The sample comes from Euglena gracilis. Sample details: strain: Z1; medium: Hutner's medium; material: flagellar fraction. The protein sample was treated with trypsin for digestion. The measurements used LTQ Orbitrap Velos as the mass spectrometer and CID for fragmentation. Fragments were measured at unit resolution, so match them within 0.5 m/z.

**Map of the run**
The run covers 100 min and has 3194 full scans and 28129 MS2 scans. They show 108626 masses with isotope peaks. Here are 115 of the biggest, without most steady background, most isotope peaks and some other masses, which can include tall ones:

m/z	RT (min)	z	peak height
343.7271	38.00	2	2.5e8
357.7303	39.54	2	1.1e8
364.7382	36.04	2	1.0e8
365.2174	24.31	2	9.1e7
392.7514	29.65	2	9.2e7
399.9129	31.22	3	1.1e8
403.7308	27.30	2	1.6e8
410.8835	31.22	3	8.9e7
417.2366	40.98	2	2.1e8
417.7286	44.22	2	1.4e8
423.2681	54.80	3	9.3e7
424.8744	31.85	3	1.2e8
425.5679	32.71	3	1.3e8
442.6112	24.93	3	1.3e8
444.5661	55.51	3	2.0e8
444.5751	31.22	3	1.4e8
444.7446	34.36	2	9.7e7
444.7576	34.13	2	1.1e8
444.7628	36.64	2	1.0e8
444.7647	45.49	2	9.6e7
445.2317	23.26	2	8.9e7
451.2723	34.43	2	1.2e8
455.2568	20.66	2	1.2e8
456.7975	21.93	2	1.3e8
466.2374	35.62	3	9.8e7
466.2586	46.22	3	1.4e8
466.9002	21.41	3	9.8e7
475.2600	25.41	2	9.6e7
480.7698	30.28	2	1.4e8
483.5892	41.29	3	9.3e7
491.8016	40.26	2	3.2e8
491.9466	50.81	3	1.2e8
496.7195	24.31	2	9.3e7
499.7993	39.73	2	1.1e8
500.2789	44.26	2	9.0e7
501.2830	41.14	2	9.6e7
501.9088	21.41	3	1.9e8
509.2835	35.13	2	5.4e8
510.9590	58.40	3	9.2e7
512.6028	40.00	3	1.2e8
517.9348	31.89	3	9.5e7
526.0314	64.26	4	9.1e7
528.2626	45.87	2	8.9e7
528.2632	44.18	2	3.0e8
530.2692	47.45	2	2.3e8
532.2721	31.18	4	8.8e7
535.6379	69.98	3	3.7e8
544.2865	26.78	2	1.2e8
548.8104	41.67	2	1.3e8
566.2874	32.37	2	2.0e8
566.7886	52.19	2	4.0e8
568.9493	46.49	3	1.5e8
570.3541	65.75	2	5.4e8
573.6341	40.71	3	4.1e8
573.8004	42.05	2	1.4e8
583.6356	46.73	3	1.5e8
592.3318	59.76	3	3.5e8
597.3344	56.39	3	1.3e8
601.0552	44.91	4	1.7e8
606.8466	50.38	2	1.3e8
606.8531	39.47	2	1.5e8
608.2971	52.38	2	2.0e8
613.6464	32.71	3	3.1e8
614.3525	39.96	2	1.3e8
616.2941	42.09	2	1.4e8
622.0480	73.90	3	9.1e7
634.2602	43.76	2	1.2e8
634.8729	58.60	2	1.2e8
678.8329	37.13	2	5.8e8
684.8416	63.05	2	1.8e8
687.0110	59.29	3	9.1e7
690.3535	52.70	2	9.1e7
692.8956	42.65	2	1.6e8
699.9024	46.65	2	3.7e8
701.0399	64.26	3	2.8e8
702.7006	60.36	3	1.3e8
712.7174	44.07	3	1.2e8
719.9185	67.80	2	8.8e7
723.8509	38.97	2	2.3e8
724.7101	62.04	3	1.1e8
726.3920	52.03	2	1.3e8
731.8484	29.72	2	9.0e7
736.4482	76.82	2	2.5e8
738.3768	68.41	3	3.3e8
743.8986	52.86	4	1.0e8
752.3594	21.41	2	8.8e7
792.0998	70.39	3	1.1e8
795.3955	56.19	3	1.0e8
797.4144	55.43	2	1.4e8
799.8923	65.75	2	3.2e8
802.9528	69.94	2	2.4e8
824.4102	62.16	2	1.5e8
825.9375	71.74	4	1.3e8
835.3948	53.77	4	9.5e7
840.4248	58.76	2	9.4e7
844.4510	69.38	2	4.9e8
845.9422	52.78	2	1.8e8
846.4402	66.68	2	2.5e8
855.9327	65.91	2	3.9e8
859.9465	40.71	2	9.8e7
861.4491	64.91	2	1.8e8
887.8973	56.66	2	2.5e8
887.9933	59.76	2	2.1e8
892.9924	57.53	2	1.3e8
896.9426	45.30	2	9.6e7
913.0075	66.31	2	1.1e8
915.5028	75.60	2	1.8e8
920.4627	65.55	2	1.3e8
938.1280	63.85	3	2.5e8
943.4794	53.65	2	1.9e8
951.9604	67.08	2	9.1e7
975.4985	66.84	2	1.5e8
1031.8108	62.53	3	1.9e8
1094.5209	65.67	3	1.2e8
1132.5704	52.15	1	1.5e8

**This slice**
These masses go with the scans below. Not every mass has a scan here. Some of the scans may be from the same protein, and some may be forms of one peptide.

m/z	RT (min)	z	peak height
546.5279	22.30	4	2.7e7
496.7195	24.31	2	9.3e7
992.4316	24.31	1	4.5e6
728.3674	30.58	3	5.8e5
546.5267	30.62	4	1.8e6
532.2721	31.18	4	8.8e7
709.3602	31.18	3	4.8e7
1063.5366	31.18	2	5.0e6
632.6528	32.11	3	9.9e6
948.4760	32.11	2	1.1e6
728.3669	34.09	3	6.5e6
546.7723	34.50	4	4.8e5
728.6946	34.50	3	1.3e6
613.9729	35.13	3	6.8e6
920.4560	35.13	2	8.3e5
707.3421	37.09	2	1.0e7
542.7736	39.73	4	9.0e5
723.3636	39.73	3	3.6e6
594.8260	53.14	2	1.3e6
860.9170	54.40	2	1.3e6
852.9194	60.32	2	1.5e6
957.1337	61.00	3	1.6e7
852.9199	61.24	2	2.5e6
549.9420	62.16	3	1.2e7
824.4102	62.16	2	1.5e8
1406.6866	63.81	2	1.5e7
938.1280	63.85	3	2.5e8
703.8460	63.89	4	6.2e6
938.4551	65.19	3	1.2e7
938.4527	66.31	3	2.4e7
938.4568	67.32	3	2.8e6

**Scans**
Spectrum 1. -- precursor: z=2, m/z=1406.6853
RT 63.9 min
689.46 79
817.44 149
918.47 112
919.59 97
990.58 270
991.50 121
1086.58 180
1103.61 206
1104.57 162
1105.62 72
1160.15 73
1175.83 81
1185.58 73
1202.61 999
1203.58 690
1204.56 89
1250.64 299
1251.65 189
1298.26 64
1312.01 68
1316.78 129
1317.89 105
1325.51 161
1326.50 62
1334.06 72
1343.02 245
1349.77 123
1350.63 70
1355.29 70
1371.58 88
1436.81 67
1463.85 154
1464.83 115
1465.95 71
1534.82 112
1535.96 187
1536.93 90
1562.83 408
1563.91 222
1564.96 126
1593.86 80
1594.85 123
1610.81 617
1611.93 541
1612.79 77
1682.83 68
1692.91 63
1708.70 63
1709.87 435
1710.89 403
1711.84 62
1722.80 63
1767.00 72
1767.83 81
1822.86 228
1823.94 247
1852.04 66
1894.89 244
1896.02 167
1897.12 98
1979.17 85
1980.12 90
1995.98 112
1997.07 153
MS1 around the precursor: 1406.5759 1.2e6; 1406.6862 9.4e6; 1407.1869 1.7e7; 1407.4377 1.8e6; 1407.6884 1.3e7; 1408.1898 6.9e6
Fragment annotation: 689.46 y6, 817.44 y8 or b8-17, 918.47 y9, 990.58 b9, 991.50 b9 isotope, 1086.58 y11-17, 1103.61 y11, 1104.57 y11 isotope, 1185.58 b11-17, 1202.61 b11, 1203.58 b11 isotope, 1250.64 y12, 1251.65 y12 isotope, 1298.26 b24^2, 1316.78 b12, 1317.89 b12 isotope, 1343.02 y24^2, 1349.77 y13, 1350.63 y13 isotope, 1463.85 b13, 1464.83 b13 isotope, 1534.82 a14, 1562.83 b14, 1563.91 b14 isotope, 1593.86 y15-17, 1610.81 y15, 1611.93 y15 isotope, 1692.91 b15-17, 1708.70 y16-17, 1709.87 b15, 1710.89 b15 isotope, 1767.00 b16, 1767.83 b16 isotope, 1822.86 y17, 1823.94 y17 isotope, 1894.89 b17, 1896.02 b17 isotope, 1995.98 b18, 1997.07 b18 isotope
Possible sequences: {"AGPYGQIFRPDNFVFGQTGAGNNWAK": "secure"}
Protein: Tubulin beta chain (TUBB, P12457, Euglena gracilis)

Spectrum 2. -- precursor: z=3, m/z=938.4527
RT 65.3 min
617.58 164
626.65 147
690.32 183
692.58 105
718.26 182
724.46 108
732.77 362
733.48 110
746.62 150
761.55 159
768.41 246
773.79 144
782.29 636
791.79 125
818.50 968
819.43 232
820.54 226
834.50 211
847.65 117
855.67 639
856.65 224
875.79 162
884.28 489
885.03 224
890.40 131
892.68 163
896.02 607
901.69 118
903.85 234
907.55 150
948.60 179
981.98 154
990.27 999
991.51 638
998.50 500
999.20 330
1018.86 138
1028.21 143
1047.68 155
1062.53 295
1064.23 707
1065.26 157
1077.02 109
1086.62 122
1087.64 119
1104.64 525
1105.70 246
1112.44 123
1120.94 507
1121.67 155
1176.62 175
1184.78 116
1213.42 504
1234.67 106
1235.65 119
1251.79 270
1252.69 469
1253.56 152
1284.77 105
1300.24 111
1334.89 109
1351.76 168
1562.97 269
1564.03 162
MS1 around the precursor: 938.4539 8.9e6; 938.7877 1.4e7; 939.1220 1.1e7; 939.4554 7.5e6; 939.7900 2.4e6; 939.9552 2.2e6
Fragment annotation: 626.65 y12^2, 690.32 y6, 732.77 b13^2, 761.55 y7, 782.29 b14^2, 818.50 y8, 819.43 y8 isotope, 834.50 b8, 855.67 b15^2, 884.28 b16^2, 896.02 y24^3, 998.50 b18^2, 1047.68 y10, 1062.53 b20^2, 1064.23 y19^2, 1086.62 y11-18, 1104.64 y11, 1105.70 y11 isotope, 1120.94 y20^2, 1184.78 y21^2 or b11-18, 1213.42 y22^2, 1234.67 y12-17, 1251.79 y12, 1562.97 b14, 1564.03 b14 isotope
Possible sequences: {"AGPYGQIFRPDNFVFGQTGAGNN[Deamidated]WAK": "uncertain", "AGPYGQIFRPDNFVFGQTGAGN[Deamidated]NWAK": "uncertain"}
Same sequence; the site is what is uncertain.
Protein: Tubulin beta chain (TUBB, P12457, Euglena gracilis)

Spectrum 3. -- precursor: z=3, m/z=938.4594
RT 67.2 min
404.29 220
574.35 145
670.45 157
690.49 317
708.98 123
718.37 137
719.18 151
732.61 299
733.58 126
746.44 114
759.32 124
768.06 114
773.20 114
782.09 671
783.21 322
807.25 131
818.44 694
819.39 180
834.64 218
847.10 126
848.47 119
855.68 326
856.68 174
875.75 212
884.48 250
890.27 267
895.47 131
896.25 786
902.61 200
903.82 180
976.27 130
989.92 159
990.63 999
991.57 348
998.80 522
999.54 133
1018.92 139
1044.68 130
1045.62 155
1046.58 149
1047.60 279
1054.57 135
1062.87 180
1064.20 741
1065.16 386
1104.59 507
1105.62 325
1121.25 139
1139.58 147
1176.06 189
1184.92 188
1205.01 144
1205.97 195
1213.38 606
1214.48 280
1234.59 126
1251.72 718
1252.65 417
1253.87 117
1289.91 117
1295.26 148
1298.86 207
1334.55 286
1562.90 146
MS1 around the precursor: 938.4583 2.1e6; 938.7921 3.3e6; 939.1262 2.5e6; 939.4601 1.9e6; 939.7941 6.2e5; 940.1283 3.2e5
Fragment annotation: 404.29 y3, 574.35 b6, 670.45 b7-17, 690.49 y6, 732.61 b13^2, 773.20 b14-18^2, 782.09 b14^2, 818.44 y8, 819.39 y8 isotope, 834.64 b8, 855.68 b15^2, 896.25 y24^3, 990.63 b9 or y18^2, 998.80 b18^2, 1047.60 y10, 1062.87 b20^2, 1064.20 y19^2, 1104.59 y11, 1105.62 y11 isotope, 1184.92 y21^2, 1205.97 b23^2, 1213.38 y22^2, 1251.72 y12, 1252.65 y12 isotope, 1289.91 b24-18^2, 1298.86 b24^2, 1562.90 b14
Possible sequences: {"AGPYGQIFRPDNFVFGQTGAGNN[Deamidated]WAK": "uncertain", "AGPYGQIFRPDNFVFGQTGAGN[Deamidated]NWAK": "outside chance"}
Same sequence; the site is what is uncertain.
Protein: Tubulin beta chain (TUBB, P12457, Euglena gracilis)

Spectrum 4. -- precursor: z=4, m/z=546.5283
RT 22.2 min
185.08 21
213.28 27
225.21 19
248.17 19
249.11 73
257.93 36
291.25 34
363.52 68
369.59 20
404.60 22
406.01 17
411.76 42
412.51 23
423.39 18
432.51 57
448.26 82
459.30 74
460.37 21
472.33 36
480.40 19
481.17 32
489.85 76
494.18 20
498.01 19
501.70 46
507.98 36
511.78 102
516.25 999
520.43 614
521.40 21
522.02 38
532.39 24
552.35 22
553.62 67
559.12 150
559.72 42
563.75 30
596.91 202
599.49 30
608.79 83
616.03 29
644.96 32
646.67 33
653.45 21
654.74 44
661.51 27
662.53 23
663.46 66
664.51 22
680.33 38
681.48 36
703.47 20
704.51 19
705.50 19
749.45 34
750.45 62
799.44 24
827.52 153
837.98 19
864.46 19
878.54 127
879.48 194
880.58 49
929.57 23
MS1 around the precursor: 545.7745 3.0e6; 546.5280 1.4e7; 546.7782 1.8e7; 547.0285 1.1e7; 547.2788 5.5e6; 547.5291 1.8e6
Fragment annotation: 291.25 y3, 532.39 y5, 559.12 b9-18^2 or a4, 596.91 b10^2, 703.47 y7, 749.45 y14^2
Possible sequences: {"MRE[Carbamidomethyl]IVHIQAGQC[Carbamidomethyl]GNQIGSK": "outside chance", "MREIVH[Carbamidomethyl]IQAGQC[Carbamidomethyl]GNQIGSK": "outside chance", "M[Carbamidomethyl]REIVHIQAGQC[Carbamidomethyl]GNQIGSK": "outside chance"}
Same sequence; the site is what is uncertain.
Protein: Tubulin beta chain (TUBB, P12457, Euglena gracilis), if the peptide is right

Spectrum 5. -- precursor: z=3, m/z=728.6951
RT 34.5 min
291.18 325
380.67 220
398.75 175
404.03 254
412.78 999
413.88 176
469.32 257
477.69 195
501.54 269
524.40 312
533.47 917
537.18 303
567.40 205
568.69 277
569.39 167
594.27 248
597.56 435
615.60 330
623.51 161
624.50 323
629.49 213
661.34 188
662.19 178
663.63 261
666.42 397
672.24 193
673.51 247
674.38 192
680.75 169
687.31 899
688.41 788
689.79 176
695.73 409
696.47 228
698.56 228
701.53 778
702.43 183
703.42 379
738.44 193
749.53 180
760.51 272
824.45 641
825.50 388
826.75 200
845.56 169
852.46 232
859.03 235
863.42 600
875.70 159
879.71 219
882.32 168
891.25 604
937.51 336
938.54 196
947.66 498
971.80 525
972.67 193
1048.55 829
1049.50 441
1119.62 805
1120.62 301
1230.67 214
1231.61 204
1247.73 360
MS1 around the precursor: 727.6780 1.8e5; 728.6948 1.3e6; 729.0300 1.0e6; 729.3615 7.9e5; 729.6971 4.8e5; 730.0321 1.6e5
Fragment annotation: 291.18 y3, 398.75 b10^3, 412.78 b6^2, 469.32 b7^2, 533.47 b8^2, 568.69 b9^2, 597.56 b10^2, 624.50 y12^2, 661.34 b11^2, 687.31 b5, 703.42 y7, 749.53 y14^2, 824.45 b6, 825.50 b6 isotope, 863.42 y8, 891.25 b15^2, 937.51 b7, 938.54 b7 isotope, 947.66 b16^2, 1048.55 y10, 1049.50 y10 isotope, 1119.62 y11, 1120.62 y11 isotope, 1247.73 y12
Possible sequences: {"[Acetyl]-M[Oxidation]REIVHIQAGQC[Carbamidomethyl]GNQIGSK": "secure"}
Protein: Tubulin beta chain (TUBB, P12457, Euglena gracilis)

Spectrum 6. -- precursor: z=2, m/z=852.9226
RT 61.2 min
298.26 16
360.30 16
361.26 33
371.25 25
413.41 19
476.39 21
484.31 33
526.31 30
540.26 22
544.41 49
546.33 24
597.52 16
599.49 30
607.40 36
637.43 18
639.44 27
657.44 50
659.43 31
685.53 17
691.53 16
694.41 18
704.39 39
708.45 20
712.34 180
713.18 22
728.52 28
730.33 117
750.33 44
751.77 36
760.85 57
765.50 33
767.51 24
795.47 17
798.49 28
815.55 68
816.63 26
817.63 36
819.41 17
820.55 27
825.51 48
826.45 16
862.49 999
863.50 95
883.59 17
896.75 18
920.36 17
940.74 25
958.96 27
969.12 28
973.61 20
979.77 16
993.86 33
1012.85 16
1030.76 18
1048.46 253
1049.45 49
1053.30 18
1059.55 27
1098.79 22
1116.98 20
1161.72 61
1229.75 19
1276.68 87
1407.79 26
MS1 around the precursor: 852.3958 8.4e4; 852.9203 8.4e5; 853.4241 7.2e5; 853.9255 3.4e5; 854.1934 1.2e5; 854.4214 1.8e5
Fragment annotation: 298.26 b3, 361.26 y3, 476.39 y4, 526.31 b5-18, 544.41 b5, 607.40 y5, 639.44 b6-18, 657.44 b6, 704.39 y12^2, 708.45 y6, 760.85 y13^2, 765.50 y7, 815.55 a7, 817.63 y14^2, 825.51 b7-18, 826.45 b7-18 isotope, 862.49 y8, 863.50 y8 isotope, 1048.46 y9, 1049.45 y9 isotope, 1161.72 y10, 1276.68 y11, 1407.79 y12
Possible sequences: {"AILMDLE[Carbamidomethyl]PGTMDSVR": "probable"}
Protein: Tubulin beta chain (TUBB, P12457, Euglena gracilis)

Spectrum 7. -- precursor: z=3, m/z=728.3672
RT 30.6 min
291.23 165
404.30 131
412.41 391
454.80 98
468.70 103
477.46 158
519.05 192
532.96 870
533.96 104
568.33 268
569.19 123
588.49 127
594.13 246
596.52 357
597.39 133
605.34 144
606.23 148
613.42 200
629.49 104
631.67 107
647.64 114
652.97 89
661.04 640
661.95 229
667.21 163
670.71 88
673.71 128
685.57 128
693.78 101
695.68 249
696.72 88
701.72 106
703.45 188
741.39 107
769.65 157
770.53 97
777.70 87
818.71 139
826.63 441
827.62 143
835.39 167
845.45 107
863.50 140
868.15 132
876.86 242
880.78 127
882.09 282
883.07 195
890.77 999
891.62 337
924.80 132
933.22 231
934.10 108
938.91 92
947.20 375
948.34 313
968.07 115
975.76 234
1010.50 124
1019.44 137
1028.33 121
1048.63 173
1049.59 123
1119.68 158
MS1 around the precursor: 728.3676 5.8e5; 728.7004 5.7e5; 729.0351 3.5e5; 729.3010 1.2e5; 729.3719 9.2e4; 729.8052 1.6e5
Compared with scan 5, the neutral mass is about 0.98 Da lighter. Shared peaks include that scan's b11^2, b15^2, b16^2, y3, y7, y8, y10 and y11.
Fragment annotation: 291.23 y3, 404.30 y4, 412.41 b6^2, 532.96 b8^2, 568.33 b9^2, 629.49 b5, 661.04 b11^2, 703.45 y7, 826.63 b14^2, 845.45 y8-18, 863.50 y8, 890.77 b15^2, 947.20 b16^2, 975.76 b17^2, 1019.44 b18^2, 1048.63 y10, 1049.59 y10 isotope, 1119.68 y11
Possible sequences: {"MREIVH[Carbamidomethyl]IQAGQC[Carbamidomethyl]GNQIGSK": "probable"}
Protein: Tubulin beta chain (TUBB, P12457, Euglena gracilis)

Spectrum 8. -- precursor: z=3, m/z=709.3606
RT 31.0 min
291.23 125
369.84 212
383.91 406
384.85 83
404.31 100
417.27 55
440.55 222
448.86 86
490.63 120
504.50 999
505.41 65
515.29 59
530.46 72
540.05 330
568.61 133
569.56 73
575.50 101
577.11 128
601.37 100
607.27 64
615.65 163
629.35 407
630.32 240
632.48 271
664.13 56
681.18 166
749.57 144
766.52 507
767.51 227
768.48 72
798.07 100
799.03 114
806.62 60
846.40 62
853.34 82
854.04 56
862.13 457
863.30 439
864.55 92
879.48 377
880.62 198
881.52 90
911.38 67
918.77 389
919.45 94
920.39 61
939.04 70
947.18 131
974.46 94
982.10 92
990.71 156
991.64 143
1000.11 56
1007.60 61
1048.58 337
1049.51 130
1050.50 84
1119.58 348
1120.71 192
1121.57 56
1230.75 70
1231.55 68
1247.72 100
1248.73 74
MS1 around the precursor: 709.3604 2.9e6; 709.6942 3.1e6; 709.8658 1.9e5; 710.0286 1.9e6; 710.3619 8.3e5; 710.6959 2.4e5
Compared with scan 7, this peptide measures about 57.02 Da lighter. Shared peaks include scan 7's b5, y3, y4, y10 and y11. Shifted by that mass, divided by the ion's charge: scan 7's b6^2 to 383.91, b8^2 to 504.50, b9^2 to 540.05, b11^2 to 632.48, b14^2 to 798.07.
Fragment annotation: 291.23 y3, 383.91 b6^2, 404.31 y4, 417.27 b3, 440.55 b7^2, 504.50 b8^2, 515.29 y5-17, 530.46 b4, 540.05 b9^2, 568.61 b10^2, 601.37 a5, 629.35 b5, 632.48 b11^2, 681.18 y13^2, 749.57 y14^2, 766.52 b6, 767.51 b6 isotope, 798.07 b14^2, 799.03 y15^2, 862.13 b15^2, 879.48 b7, 880.62 b7 isotope, 918.77 b16^2, 947.18 b17^2, 974.46 y9-17, 990.71 b18^2, 1007.60 b8, 1048.58 y10, 1049.51 y10 isotope, 1119.58 y11, 1120.71 y11 isotope, 1247.72 y12, 1248.73 y12 isotope
Possible sequences: {"MREIVHIQAGQC[Carbamidomethyl]GNQIGSK": "secure"}
Protein: Tubulin beta chain (TUBB, P12457, Euglena gracilis)

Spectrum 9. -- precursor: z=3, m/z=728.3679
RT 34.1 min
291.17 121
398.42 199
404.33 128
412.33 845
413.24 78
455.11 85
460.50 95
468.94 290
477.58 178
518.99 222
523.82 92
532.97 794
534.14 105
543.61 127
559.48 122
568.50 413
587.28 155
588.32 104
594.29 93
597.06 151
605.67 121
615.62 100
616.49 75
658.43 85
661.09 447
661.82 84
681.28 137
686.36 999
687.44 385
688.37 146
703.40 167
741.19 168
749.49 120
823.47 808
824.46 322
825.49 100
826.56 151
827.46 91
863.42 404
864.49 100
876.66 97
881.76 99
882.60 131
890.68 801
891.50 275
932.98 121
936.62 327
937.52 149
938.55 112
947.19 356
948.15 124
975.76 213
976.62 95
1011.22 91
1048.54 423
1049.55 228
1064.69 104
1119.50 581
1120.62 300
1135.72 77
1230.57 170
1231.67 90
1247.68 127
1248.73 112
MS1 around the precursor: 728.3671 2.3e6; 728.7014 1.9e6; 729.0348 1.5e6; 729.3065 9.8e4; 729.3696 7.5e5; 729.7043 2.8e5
Fragment annotation: 291.17 y3, 404.33 y4, 412.33 b6^2, 468.94 b7^2, 532.97 b8^2 or y15^3, 559.48 b9-18^2, 568.50 b9^2, 587.28 b4, 594.29 b15^3, 597.06 b10^2, 658.43 a5, 661.09 b11^2, 686.36 b5, 687.44 b5 isotope, 703.40 y7, 749.49 y14^2, 823.47 b6, 824.46 b6 isotope, 826.56 b14^2, 863.42 y8, 864.49 y8 isotope, 890.68 b15^2, 936.62 b7, 937.52 b7 isotope, 947.19 b16^2, 975.76 b17^2, 1048.54 y10, 1049.55 y10 isotope, 1064.69 b8, 1119.50 y11, 1120.62 y11 isotope, 1135.72 b9, 1230.57 y12-17, 1231.67 y12-17 isotope, 1247.68 y12, 1248.73 y12 isotope
Possible sequences: {"MRE[Carbamidomethyl]IVHIQAGQC[Carbamidomethyl]GNQIGSK": "uncertain", "M[Carbamidomethyl]REIVHIQAGQC[Carbamidomethyl]GNQIGSK": "outside chance"}
Same sequence; the site is what is uncertain.
Protein: Tubulin beta chain (TUBB, P12457, Euglena gracilis), if the peptide is right

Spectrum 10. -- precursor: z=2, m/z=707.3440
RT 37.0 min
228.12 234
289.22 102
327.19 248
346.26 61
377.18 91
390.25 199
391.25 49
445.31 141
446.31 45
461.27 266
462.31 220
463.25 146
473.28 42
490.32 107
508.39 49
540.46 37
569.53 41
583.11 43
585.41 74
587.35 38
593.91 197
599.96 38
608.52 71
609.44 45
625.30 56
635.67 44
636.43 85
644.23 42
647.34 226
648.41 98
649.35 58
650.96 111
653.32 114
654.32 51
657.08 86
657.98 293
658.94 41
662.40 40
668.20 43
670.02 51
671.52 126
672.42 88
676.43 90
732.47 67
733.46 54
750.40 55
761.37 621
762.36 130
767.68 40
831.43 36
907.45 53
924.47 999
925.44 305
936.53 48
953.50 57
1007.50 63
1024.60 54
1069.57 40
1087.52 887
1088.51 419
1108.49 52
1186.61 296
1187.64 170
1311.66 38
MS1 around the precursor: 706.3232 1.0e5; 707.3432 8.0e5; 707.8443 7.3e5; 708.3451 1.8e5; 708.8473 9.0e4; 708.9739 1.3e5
Fragment annotation: 228.12 b2, 289.22 y3, 327.19 b3, 390.25 y4, 391.25 y4 isotope, 461.27 y5, 473.28 b4-17, 490.32 b4, 593.91 y10^2, 625.30 a5, 636.43 b5-17, 647.34 y6, 648.41 y6 isotope, 650.96 y11^2, 653.32 b5, 654.32 b5 isotope, 750.40 b6-17, 761.37 y7, 762.36 y7 isotope, 907.45 y8-17, 924.47 y8, 925.44 y8 isotope, 936.53 b7-17, 953.50 b7, 1007.50 b8-17, 1024.60 b8, 1069.57 y9-18, 1087.52 y9, 1088.51 y9 isotope, 1108.49 b9-17, 1186.61 y10, 1187.64 y10 isotope
Possible sequences: {"INVYYNE[Carbamidomethyl]ATGGR": "probable"}
Protein: Tubulin beta chain (TUBB, P12457, Euglena gracilis)

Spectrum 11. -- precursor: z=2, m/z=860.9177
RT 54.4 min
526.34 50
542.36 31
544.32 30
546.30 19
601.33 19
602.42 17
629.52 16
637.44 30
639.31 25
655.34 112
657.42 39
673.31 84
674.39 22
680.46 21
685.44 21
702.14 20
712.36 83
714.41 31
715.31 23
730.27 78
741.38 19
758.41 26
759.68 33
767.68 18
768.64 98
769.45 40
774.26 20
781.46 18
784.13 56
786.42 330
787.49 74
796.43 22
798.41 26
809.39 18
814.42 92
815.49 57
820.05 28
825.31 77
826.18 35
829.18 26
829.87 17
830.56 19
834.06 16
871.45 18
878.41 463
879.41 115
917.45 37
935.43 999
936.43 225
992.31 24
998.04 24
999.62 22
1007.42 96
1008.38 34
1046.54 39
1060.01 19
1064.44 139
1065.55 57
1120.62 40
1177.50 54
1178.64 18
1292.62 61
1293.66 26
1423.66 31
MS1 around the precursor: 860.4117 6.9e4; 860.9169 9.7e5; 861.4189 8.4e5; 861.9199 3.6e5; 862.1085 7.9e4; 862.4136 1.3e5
Relative to scan 6, the neutral mass is about 15.99 Da heavier. Recurring here: scan 6's b5 and b6. Shifted by that mass, divided by the ion's charge: scan 6's y9 to 1064.44, y10 to 1177.50, y11 to 1292.62, y12 to 1423.66, y12^2 to 712.36.
Fragment annotation: 526.34 b5-18, 544.32 b5, 639.31 b6-18, 657.42 b6, 680.46 y5, 712.36 y12^2, 758.41 a7, 786.42 b7, 787.49 b7 isotope, 917.45 y8-18, 935.43 y8, 936.43 y8 isotope, 1046.54 y9-18, 1064.44 y9, 1065.55 y9 isotope, 1177.50 y10, 1178.64 y10 isotope, 1292.62 y11, 1293.66 y11 isotope, 1423.66 y12
Possible sequences: {"AILMDLEPGTM[Oxidation]D[Carbamidomethyl]SVR": "favoured"}
Protein: Tubulin beta chain (TUBB, P12457, Euglena gracilis), if the peptide is right

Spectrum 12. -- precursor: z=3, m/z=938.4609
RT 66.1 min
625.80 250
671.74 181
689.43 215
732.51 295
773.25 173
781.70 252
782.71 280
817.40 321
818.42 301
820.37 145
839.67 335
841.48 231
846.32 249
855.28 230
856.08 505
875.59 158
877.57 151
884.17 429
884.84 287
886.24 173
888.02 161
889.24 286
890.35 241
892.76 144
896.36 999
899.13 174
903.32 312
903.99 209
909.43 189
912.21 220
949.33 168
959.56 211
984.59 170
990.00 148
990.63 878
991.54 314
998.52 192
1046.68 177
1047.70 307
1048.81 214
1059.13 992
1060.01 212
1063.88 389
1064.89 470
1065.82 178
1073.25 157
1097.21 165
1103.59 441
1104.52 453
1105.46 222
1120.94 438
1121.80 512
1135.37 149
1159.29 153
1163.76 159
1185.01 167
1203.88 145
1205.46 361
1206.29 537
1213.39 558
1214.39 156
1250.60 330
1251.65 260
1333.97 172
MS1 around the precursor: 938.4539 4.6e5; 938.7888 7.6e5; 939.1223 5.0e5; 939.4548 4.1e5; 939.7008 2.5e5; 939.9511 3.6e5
Fragment annotation: 689.43 y6, 732.51 b13^2, 817.40 y8, 884.17 b16^2, 912.21 y17^2, 998.52 b18^2, 1046.68 y10, 1063.88 y19^2, 1103.59 y11, 1205.46 b23^2, 1250.60 y12, 1251.65 y12 isotope, 1333.97 b25^2 or y24-18^2
Possible sequences: {"AGPYGQIFRPDNFVFGQTGAGNNWAK selected as M+1": "outside chance", "AGPYGQIFRPDN[Deamidated]FVFGQTGAGNNWAK": "outside chance", "AGPYGQIFRPDNFVFGQTGAGNN[Deamidated]WAK": "outside chance", "AGPYGQ[Deamidated]IFRPDNFVFGQTGAGNNWAK": "outside chance"}
Protein: Tubulin beta chain (TUBB, P12457, Euglena gracilis), if the peptide is right

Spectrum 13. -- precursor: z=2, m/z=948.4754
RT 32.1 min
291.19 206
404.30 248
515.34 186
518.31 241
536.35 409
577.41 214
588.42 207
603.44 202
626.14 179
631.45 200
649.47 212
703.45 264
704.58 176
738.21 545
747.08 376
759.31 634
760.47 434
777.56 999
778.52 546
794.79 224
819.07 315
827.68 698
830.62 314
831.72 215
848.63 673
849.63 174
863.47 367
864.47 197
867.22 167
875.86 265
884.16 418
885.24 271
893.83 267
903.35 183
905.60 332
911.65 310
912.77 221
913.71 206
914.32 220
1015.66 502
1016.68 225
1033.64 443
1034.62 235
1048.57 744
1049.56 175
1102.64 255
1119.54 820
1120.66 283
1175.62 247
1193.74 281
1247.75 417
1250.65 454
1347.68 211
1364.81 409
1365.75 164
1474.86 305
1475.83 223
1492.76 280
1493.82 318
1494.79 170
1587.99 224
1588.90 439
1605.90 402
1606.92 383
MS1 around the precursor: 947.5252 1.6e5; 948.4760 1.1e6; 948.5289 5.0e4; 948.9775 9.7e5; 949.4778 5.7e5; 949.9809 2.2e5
Compared with scan 8, this peptide measures about 230.12 Da lighter. The peaks in common include that scan's y3, y4, y10, y11 and y12. Moved by the same mass, divided by the ion's charge: scan 8's b6 to 536.35 (b4 here), b7 to 649.47 (b5 here), b8 to 777.56 (b6 here), b15^2 to 747.08 (b13^2 here).
Fragment annotation: 291.19 y3, 404.30 y4, 515.34 y5-17, 518.31 b4-18, 536.35 b4, 626.14 b11^2, 631.45 b5-18, 649.47 b5, 703.45 y7, 747.08 b13^2, 777.56 b6, 778.52 b6 isotope, 827.68 y15^2, 830.62 b7-18, 831.72 b7-18 isotope, 848.63 b7, 849.63 b7 isotope, 863.47 y8, 864.47 y8 isotope, 884.16 y16^2, 905.60 b8, 1015.66 b9-18, 1016.68 b9-18 isotope, 1033.64 b9, 1034.62 b9 isotope, 1048.57 y10, 1049.56 y10 isotope, 1102.64 y11-17, 1119.54 y11, 1120.66 y11 isotope, 1175.62 b10-18, 1193.74 b10, 1247.75 y12, 1250.65 b11, 1347.68 b12-17, 1364.81 b12, 1365.75 b12 isotope, 1492.76 b13, 1493.82 b13 isotope, 1588.90 b14-17, 1605.90 b14, 1606.92 b14 isotope
Possible sequences: {"EIVH[Carbamidomethyl]IQAGQC[Carbamidomethyl]GNQIGSK": "favoured"}
Protein: Tubulin beta chain (TUBB, P12457, Euglena gracilis), if the peptide is right

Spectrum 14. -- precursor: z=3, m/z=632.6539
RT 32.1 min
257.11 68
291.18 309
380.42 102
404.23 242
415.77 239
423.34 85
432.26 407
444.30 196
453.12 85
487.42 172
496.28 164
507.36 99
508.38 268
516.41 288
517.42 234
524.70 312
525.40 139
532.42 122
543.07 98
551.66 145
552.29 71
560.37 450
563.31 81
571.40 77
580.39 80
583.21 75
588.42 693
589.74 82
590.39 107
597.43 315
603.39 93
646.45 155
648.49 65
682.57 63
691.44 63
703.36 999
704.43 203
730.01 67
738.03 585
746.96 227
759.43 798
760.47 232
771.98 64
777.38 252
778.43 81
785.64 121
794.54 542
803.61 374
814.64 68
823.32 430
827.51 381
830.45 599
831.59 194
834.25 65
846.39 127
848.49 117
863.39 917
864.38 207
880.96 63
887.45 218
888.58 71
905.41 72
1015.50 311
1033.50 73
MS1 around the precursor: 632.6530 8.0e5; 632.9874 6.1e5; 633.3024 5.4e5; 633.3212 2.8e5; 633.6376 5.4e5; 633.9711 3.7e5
Against scan 8, the neutral mass is about 230.12 Da lighter. Shared peaks include scan 8's y3 and y4. Shifted by that mass, divided by the ion's charge: that scan's b8 to 777.38 (b6 here), b10^2 to 453.12 (b8^2 here), b15^2 to 746.96 (b13^2 here), b16^2 to 803.61 (b14^2 here).
Fragment annotation: 291.18 y3, 404.23 y4, 423.34 y8-18^2, 432.26 y8^2, 444.30 b8-18^2, 453.12 b8^2, 496.28 y9^2, 508.38 b9-18^2, 524.70 y10^2, 532.42 y5, 560.37 y11^2, 588.42 b10-18^2, 589.74 y16^3, 597.43 b10^2, 646.45 y6, 703.36 y7, 704.43 y7 isotope, 738.03 b13-18^2, 746.96 b13^2, 759.43 b6-18, 760.47 b6-18 isotope, 777.38 b6, 778.43 b6 isotope, 794.54 b14-18^2, 803.61 b14^2, 827.51 y15^2, 830.45 b7-18, 831.59 b7-18 isotope, 846.39 y8-17, 848.49 b7, 863.39 y8, 864.38 y8 isotope, 887.45 b8-18, 888.58 b8-18 isotope, 905.41 b8, 1033.50 b9
Possible sequences: {"EIVH[Carbamidomethyl]IQAGQC[Carbamidomethyl]GNQIGSK": "favoured", "E[Carbamidomethyl]IVHIQAGQC[Carbamidomethyl]GNQIGSK": "outside chance"}
Same sequence; the site is what is uncertain.
Protein: Tubulin beta chain (TUBB, P12457, Euglena gracilis), if the peptide is right

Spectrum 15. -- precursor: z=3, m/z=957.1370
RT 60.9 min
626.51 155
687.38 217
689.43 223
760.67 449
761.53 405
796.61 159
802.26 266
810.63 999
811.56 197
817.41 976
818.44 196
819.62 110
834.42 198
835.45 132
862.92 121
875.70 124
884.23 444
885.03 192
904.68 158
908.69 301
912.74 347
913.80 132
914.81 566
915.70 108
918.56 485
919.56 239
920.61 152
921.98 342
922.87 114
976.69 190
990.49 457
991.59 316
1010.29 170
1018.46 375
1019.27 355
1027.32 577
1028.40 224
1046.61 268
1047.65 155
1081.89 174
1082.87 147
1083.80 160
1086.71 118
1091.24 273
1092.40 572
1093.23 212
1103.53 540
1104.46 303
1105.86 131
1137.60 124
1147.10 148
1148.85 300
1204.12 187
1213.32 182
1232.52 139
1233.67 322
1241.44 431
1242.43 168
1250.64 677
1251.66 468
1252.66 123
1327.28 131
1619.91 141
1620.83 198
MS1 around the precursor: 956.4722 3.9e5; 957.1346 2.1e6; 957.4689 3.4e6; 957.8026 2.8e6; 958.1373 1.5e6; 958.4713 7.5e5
Compared with scan 1, this peptide measures about 57.03 Da heavier. The peaks in common include scan 1's b9, y6, y9, y11 and y12. Moved by the same mass: scan 1's b14 to 1619.91.
Fragment annotation: 687.38 b7, 689.43 y6, 760.67 y7 or b13^2, 810.63 b14^2, 817.41 y8, 818.44 y8 isotope, 834.42 b8, 835.45 b8 isotope, 884.23 b15^2, 912.74 b16^2, 914.81 y24^3, 918.56 y9, 919.56 y9 isotope, 976.69 b17^2, 990.49 b9, 991.59 b9 isotope, 1018.46 y18^2, 1027.32 b18^2, 1046.61 y10, 1047.65 y10 isotope, 1091.24 b20^2, 1092.40 y19^2, 1103.53 y11, 1104.46 y11 isotope, 1148.85 y20^2, 1233.67 b23^2, 1241.44 y22^2, 1250.64 y12, 1251.66 y12 isotope, 1619.91 b14
Possible sequences: {"AGPYGQIFRPD[Carbamidomethyl]NFVFGQTGAGNNWAK": "favoured"}
Protein: Tubulin beta chain (TUBB, P12457, Euglena gracilis), if the peptide is right

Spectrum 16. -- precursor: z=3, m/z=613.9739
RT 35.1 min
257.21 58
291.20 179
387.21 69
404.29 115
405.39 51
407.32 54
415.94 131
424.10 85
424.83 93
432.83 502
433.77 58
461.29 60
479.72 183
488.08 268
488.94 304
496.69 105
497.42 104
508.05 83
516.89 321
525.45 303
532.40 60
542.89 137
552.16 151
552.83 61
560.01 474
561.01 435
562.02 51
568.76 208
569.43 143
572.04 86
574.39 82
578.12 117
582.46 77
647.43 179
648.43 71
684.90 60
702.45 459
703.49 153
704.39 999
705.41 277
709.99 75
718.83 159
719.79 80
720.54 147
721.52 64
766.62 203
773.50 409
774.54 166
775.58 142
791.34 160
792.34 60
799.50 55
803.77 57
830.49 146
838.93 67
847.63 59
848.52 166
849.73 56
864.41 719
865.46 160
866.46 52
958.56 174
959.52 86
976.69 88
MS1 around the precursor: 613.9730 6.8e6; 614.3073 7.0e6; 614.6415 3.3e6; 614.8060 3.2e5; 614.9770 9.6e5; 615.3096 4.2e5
Relative to scan 8, the neutral mass is about 286.16 Da lighter. Shared peaks include that scan's y3, y4 and y15^2. Moved by the same mass, divided by the ion's charge: scan 8's b11^2 to 488.94 (b9^2 here), b15^2 to 718.83 (b13^2 here).
Fragment annotation: 291.20 y3, 387.21 y4-17, 404.29 y4, 415.94 b8-18^2, 424.83 b8^2, 432.83 y8^2, 461.29 b4-18, 488.94 b9^2, 496.69 y9^2, 525.45 y10^2, 532.40 y5, 568.76 b10^2, 574.39 b5-18, 647.43 y6, 648.43 y6 isotope, 702.45 b6-18, 703.49 b6-18 isotope, 704.39 y7, 705.41 y7 isotope, 709.99 b13-18^2, 718.83 b13^2, 720.54 b6, 721.52 b6 isotope, 766.62 b14-18^2, 773.50 b7-18, 774.54 b7-18 isotope, 799.50 y15^2, 830.49 b8-18, 848.52 b8, 864.41 y8, 865.46 y8 isotope, 958.56 b9-18, 959.52 b9-18 isotope, 976.69 b9
Possible sequences: {"EIVHIQAGQC[Carbamidomethyl]GN[Deamidated]QIGSK": "probable", "EIVHIQAGQC[Carbamidomethyl]GNQ[Deamidated]IGSK": "outside chance"}
Same sequence; the site is what is uncertain.
Protein: Tubulin beta chain (TUBB, P12457, Euglena gracilis)

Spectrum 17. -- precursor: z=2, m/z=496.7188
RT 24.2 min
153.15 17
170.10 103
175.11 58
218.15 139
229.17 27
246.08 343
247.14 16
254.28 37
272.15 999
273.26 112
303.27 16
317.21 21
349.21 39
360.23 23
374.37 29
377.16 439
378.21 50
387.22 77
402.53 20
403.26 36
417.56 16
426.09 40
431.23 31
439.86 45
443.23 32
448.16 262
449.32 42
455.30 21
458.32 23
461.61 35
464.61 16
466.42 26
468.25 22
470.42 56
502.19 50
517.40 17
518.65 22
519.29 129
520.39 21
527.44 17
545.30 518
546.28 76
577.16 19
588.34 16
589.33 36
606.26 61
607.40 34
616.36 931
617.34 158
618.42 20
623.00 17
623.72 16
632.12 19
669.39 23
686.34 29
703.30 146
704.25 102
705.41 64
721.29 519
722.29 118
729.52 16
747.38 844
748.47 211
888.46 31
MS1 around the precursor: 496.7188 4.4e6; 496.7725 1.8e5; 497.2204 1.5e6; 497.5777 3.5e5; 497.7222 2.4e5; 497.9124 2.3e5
Fragment annotation: 175.11 y1, 218.15 a2, 229.17 b2-17, 246.08 b2, 254.28 y2-18, 272.15 y2, 349.21 a3, 360.23 b3-17, 374.37 y7^2, 377.16 b3, 378.21 b3 isotope, 387.22 y3, 439.86 y8^2, 448.16 b4, 449.32 b4 isotope, 502.19 b5-17, 519.29 b5, 520.39 b5 isotope, 545.30 y5, 546.28 y5 isotope, 589.33 b6-17, 606.26 b6, 616.36 y6, 617.34 y6 isotope, 703.30 b7-18, 721.29 b7, 722.29 b7 isotope, 747.38 y7, 748.47 y7 isotope
Possible sequences: {"NMMAASDPR": "secure"}
Protein: a variant or close relative of Tubulin beta chain (TUBB, P12457, Euglena gracilis)

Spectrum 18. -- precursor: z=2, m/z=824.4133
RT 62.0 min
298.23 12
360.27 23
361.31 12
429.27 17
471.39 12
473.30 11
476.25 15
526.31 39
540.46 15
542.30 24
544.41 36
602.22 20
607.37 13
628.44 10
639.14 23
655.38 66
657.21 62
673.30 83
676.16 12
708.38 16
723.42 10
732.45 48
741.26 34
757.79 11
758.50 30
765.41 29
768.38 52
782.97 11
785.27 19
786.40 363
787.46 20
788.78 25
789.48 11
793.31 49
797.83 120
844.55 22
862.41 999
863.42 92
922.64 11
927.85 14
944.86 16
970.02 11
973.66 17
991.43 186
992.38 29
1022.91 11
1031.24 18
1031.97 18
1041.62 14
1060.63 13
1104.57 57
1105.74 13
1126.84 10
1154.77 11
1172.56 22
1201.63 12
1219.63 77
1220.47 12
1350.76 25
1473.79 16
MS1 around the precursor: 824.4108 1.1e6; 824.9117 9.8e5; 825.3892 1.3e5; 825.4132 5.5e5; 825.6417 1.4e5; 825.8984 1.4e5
Compared with scan 6, this peptide measures about 57.02 Da lighter. Recurring here: that scan's b5, y4, y6, y7 and y8. Moved by the same mass, divided by the ion's charge: scan 6's y9 to 991.43, y10 to 1104.57, y11 to 1219.63, y12 to 1350.76, y13^2 to 732.45.
Fragment annotation: 476.25 y4, 526.31 b5-18, 544.41 b5, 708.38 y6, 732.45 y13^2, 758.50 a7, 765.41 y7, 768.38 b7-18, 786.40 b7, 787.46 b7 isotope, 788.78 y14^2, 844.55 y8-18, 862.41 y8, 863.42 y8 isotope, 991.43 y9, 992.38 y9 isotope, 1104.57 y10, 1105.74 y10 isotope, 1172.56 b11, 1219.63 y11, 1220.47 y11 isotope, 1350.76 y12
Possible sequences: {"AILMDLEPGTMDSVR": "secure"}
Protein: Tubulin beta chain (TUBB, P12457, Euglena gracilis)

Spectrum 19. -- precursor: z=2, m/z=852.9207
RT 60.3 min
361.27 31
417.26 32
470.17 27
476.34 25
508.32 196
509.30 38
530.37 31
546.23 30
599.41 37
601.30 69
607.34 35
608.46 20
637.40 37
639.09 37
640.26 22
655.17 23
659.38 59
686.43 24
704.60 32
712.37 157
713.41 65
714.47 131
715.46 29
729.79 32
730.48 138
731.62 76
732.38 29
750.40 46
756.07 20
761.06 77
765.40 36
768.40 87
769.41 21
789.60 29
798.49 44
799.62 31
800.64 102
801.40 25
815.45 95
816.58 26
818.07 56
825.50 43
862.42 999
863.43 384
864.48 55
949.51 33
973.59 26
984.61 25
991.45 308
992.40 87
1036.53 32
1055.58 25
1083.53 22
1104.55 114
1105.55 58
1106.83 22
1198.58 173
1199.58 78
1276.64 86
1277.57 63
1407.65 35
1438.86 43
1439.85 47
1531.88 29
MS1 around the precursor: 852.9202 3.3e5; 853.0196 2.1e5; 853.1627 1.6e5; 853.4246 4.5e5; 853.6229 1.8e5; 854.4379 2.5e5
Same precursor as scan 6. A modification may sit on another residue here, which would move the fragments between the two sites. The peaks in common include scan 6's y3, y4, y5, y7, y8, y11, y12 and y13^2.
Fragment annotation: 361.27 y3, 476.34 y4, 601.30 b5, 607.34 y5, 686.43 a6, 714.47 b6, 715.46 b6 isotope, 761.06 y13^2, 765.40 y7, 815.45 a7, 825.50 b7-18, 862.42 y8, 863.43 y8 isotope, 991.45 y9, 992.40 y9 isotope, 1104.55 y10, 1105.55 y10 isotope, 1276.64 y11, 1277.57 y11 isotope, 1407.65 y12
Possible sequences: {"AILMD[Carbamidomethyl]LEPGTMDSVR": "favoured"}
Protein: Tubulin beta chain (TUBB, P12457, Euglena gracilis), if the peptide is right

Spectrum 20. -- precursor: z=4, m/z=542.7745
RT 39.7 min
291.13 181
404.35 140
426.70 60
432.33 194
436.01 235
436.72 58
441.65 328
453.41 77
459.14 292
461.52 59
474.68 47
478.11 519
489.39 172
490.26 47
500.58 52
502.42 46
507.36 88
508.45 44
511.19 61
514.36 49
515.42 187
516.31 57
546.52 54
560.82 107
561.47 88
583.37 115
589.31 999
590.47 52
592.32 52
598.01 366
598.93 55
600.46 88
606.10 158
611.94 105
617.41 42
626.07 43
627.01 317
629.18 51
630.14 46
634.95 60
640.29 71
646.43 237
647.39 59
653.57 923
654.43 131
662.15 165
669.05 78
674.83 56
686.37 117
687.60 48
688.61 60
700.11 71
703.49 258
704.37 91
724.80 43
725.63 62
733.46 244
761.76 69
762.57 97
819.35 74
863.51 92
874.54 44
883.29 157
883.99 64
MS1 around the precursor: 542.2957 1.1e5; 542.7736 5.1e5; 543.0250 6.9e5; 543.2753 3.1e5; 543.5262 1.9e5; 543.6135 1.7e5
Relative to scan 7, the neutral mass is about 15.01 Da lighter. Shared peaks include scan 7's y3, y4, y7 and y8. Moved by the same mass, divided by the ion's charge: that scan's b11^2 to 653.57, b15^2 to 883.29.
Fragment annotation: 291.13 y3, 404.35 y4, 432.33 y8^2, 459.14 b3, 514.36 y5-18, 589.31 b10^2 or b15^3, 627.01 b16^3, 646.43 y6, 647.39 y6 isotope, 653.57 b11^2, 686.37 y7-17, 703.49 y7, 704.37 y7 isotope, 733.46 b12^2, 863.51 y8, 883.29 b15^2
Possible sequences: {"[Acetyl]-MREIVHIQAGQC[Carbamidomethyl]GNQIGSK": "secure"}
Protein: Tubulin beta chain (TUBB, P12457, Euglena gracilis)

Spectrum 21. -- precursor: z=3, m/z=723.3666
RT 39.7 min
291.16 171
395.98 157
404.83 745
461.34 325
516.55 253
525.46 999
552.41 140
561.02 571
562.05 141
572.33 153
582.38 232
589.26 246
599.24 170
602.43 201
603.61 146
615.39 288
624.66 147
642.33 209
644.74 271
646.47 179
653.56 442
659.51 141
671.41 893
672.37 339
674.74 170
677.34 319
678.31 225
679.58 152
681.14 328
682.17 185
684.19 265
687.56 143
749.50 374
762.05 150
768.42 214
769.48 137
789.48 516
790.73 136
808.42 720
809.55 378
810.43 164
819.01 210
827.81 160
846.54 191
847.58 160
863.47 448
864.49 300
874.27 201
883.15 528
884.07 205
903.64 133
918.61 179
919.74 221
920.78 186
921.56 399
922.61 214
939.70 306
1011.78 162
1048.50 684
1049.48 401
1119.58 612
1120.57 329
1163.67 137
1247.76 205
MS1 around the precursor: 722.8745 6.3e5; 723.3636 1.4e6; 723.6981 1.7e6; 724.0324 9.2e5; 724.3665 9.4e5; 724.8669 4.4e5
Same neutral mass as scan 20, at another charge and at about the same time. Recurring here: that scan's b11^2, b15^2, y3, y6 and y8.
Fragment annotation: 291.16 y3, 404.83 b6^2, 461.34 b7^2, 561.02 b9^2, 572.33 b4, 589.26 b10^2 or b15^3, 615.39 y12-18^2, 624.66 y12^2, 646.47 y6, 653.56 b11^2, 671.41 b5, 672.37 b5 isotope, 681.14 y13^2, 749.50 y14^2, 762.05 b13^2, 808.42 b6, 809.55 b6 isotope, 819.01 b14^2, 863.47 y8, 864.49 y8 isotope, 883.15 b15^2, 921.56 b7, 922.61 b7 isotope, 939.70 b16^2, 1011.78 b18^2, 1048.50 y10, 1049.48 y10 isotope, 1119.58 y11, 1120.57 y11 isotope, 1247.76 y12
Possible sequences: {"[Acetyl]-MREIVHIQAGQC[Carbamidomethyl]GNQIGSK": "secure"}
Protein: Tubulin beta chain (TUBB, P12457, Euglena gracilis)

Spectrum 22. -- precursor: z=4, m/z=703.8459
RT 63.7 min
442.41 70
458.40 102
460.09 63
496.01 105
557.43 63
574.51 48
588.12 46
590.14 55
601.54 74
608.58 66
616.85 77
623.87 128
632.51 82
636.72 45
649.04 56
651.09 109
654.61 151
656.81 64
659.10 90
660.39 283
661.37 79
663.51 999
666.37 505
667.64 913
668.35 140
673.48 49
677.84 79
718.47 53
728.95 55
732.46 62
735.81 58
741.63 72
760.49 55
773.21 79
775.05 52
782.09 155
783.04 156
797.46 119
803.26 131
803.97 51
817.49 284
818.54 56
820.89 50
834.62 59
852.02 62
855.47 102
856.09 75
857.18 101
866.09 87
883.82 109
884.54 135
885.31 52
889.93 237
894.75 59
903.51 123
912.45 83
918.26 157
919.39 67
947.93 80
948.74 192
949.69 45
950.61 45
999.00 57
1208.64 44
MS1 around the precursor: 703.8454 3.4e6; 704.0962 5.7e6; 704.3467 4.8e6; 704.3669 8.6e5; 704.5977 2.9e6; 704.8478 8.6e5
Fragment annotation: 496.01 b9^2, 632.51 y5, 659.10 b12^2, 660.39 y18^3, 666.37 y13-18^2, 732.46 b13^2, 760.49 y7, 782.09 b14^2, 817.49 y8, 818.54 y8 isotope, 855.47 b15^2, 883.82 b16^2, 918.26 y9, 919.39 y9 isotope, 947.93 b17^2
Possible sequences: {"AGPYGQIFRPDNFVFGQTGAGNNWAK": "secure"}
Protein: Tubulin beta chain (TUBB, P12457, Euglena gracilis)

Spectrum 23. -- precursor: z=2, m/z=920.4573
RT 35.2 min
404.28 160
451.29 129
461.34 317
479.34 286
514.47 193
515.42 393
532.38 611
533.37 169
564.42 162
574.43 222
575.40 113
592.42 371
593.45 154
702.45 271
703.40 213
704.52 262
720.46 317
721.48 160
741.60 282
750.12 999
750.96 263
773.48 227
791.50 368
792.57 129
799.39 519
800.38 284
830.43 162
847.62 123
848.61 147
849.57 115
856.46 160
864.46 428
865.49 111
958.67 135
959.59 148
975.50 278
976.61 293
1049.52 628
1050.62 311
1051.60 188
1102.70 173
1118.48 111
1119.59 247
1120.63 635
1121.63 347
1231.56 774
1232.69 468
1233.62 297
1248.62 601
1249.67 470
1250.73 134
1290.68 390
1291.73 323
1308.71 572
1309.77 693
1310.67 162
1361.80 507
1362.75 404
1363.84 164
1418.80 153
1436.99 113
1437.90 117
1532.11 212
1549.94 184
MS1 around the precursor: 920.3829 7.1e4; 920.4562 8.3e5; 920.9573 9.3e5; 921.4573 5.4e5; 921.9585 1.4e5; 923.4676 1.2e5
Same neutral mass as scan 16, in a different charge state and at about the same time. Recurring here: that scan's b6, b8, b9, y4, y5, y7, y8 and y15^2.
Fragment annotation: 404.28 y4, 451.29 a4, 461.34 b4-18, 479.34 b4, 532.38 y5, 533.37 y5 isotope, 564.42 a5, 574.43 b5-18, 575.40 b5-18 isotope, 592.42 b5, 593.45 b5 isotope, 702.45 b6-18, 704.52 y7, 720.46 b6, 721.48 b6 isotope, 750.12 y14^2, 773.48 b7-18, 791.50 b7, 792.57 b7 isotope, 799.39 y15^2, 830.43 b8-18, 848.61 b8, 864.46 y8, 865.49 y8 isotope, 958.67 b9-18, 959.59 b9-17, 975.50 y9-17, 976.61 b9, 1049.52 y10, 1050.62 y10 isotope, 1119.59 b10-17, 1120.63 y11, 1121.63 y11 isotope, 1248.62 y12, 1249.67 y12 isotope, 1290.68 b12-18, 1291.73 b12-18 isotope, 1308.71 b12, 1361.80 y13, 1362.75 y13 isotope, 1418.80 b13-18, 1549.94 b14
Possible sequences: {"EIVHIQAGQC[Carbamidomethyl]GN[Deamidated]QIGSK": "secure"}
Protein: Tubulin beta chain (TUBB, P12457, Euglena gracilis)

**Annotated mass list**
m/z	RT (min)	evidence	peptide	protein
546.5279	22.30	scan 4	MRE[Carbamidomethyl]IVHIQAGQC[Carbamidomethyl]GNQIGSK (only a guess)	TUBB, if the peptide is right
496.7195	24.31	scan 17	NMMAASDPR	a variant or close relative of TUBB
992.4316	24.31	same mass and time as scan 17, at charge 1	NMMAASDPR	a variant or close relative of TUBB
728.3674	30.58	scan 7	MREIVH[Carbamidomethyl]IQAGQC[Carbamidomethyl]GNQIGSK	TUBB
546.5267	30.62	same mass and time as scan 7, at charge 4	MREIVH[Carbamidomethyl]IQAGQC[Carbamidomethyl]GNQIGSK	TUBB
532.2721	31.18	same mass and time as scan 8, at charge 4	MREIVHIQAGQC[Carbamidomethyl]GNQIGSK	TUBB
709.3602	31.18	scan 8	MREIVHIQAGQC[Carbamidomethyl]GNQIGSK	TUBB
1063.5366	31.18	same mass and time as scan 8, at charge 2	MREIVHIQAGQC[Carbamidomethyl]GNQIGSK	TUBB
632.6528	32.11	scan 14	EIVH[Carbamidomethyl]IQAGQC[Carbamidomethyl]GNQIGSK (uncertain)	TUBB, if the peptide is right
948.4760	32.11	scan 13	EIVH[Carbamidomethyl]IQAGQC[Carbamidomethyl]GNQIGSK (uncertain)	TUBB, if the peptide is right
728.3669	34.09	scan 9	MRE[Carbamidomethyl]IVHIQAGQC[Carbamidomethyl]GNQIGSK (only a guess)	TUBB, if the peptide is right
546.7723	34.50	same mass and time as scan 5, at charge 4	[Acetyl]-M[Oxidation]REIVHIQAGQC[Carbamidomethyl]GNQIGSK	TUBB
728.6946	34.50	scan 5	[Acetyl]-M[Oxidation]REIVHIQAGQC[Carbamidomethyl]GNQIGSK	TUBB
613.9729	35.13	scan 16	EIVHIQAGQC[Carbamidomethyl]GN[Deamidated]QIGSK (site uncertain)	TUBB
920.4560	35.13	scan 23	EIVHIQAGQC[Carbamidomethyl]GN[Deamidated]QIGSK	TUBB
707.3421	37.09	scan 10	INVYYNE[Carbamidomethyl]ATGGR	TUBB
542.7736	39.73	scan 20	[Acetyl]-MREIVHIQAGQC[Carbamidomethyl]GNQIGSK	TUBB
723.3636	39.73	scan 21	[Acetyl]-MREIVHIQAGQC[Carbamidomethyl]GNQIGSK	TUBB
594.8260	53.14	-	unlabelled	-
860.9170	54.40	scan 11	AILMDLEPGTM[Oxidation]D[Carbamidomethyl]SVR (uncertain)	TUBB, if the peptide is right
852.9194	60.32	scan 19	AILMD[Carbamidomethyl]LEPGTMDSVR (uncertain)	TUBB, if the peptide is right
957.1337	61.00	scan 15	AGPYGQIFRPD[Carbamidomethyl]NFVFGQTGAGNNWAK (uncertain)	TUBB, if the peptide is right
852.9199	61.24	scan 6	AILMDLE[Carbamidomethyl]PGTMDSVR	TUBB
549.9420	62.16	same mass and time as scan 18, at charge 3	AILMDLEPGTMDSVR	TUBB
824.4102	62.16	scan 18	AILMDLEPGTMDSVR	TUBB
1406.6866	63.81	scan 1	AGPYGQIFRPDNFVFGQTGAGNNWAK	TUBB
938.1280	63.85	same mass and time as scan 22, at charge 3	AGPYGQIFRPDNFVFGQTGAGNNWAK	TUBB
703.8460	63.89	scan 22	AGPYGQIFRPDNFVFGQTGAGNNWAK	TUBB
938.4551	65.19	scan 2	AGPYGQIFRPDNFVFGQTGAGNN[Deamidated]WAK (site uncertain)	TUBB
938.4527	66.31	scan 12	AGPYGQIFRPDNFVFGQTGAGNNWAK selected as M+1 (only a guess)	TUBB, if the peptide is right
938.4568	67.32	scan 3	AGPYGQIFRPDNFVFGQTGAGNN[Deamidated]WAK (site uncertain)	TUBB

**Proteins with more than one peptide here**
- Scans 1, 2, 3, 5, 6, 7, 8, 10, 16, 17, 18, 20, 21, 22 and 23: 6 peptides of Tubulin beta chain (TUBB, P12457, Euglena gracilis) or of its close relatives. Scans 4, 9, 11, 12, 13, 14, 15 and 19 may belong here too.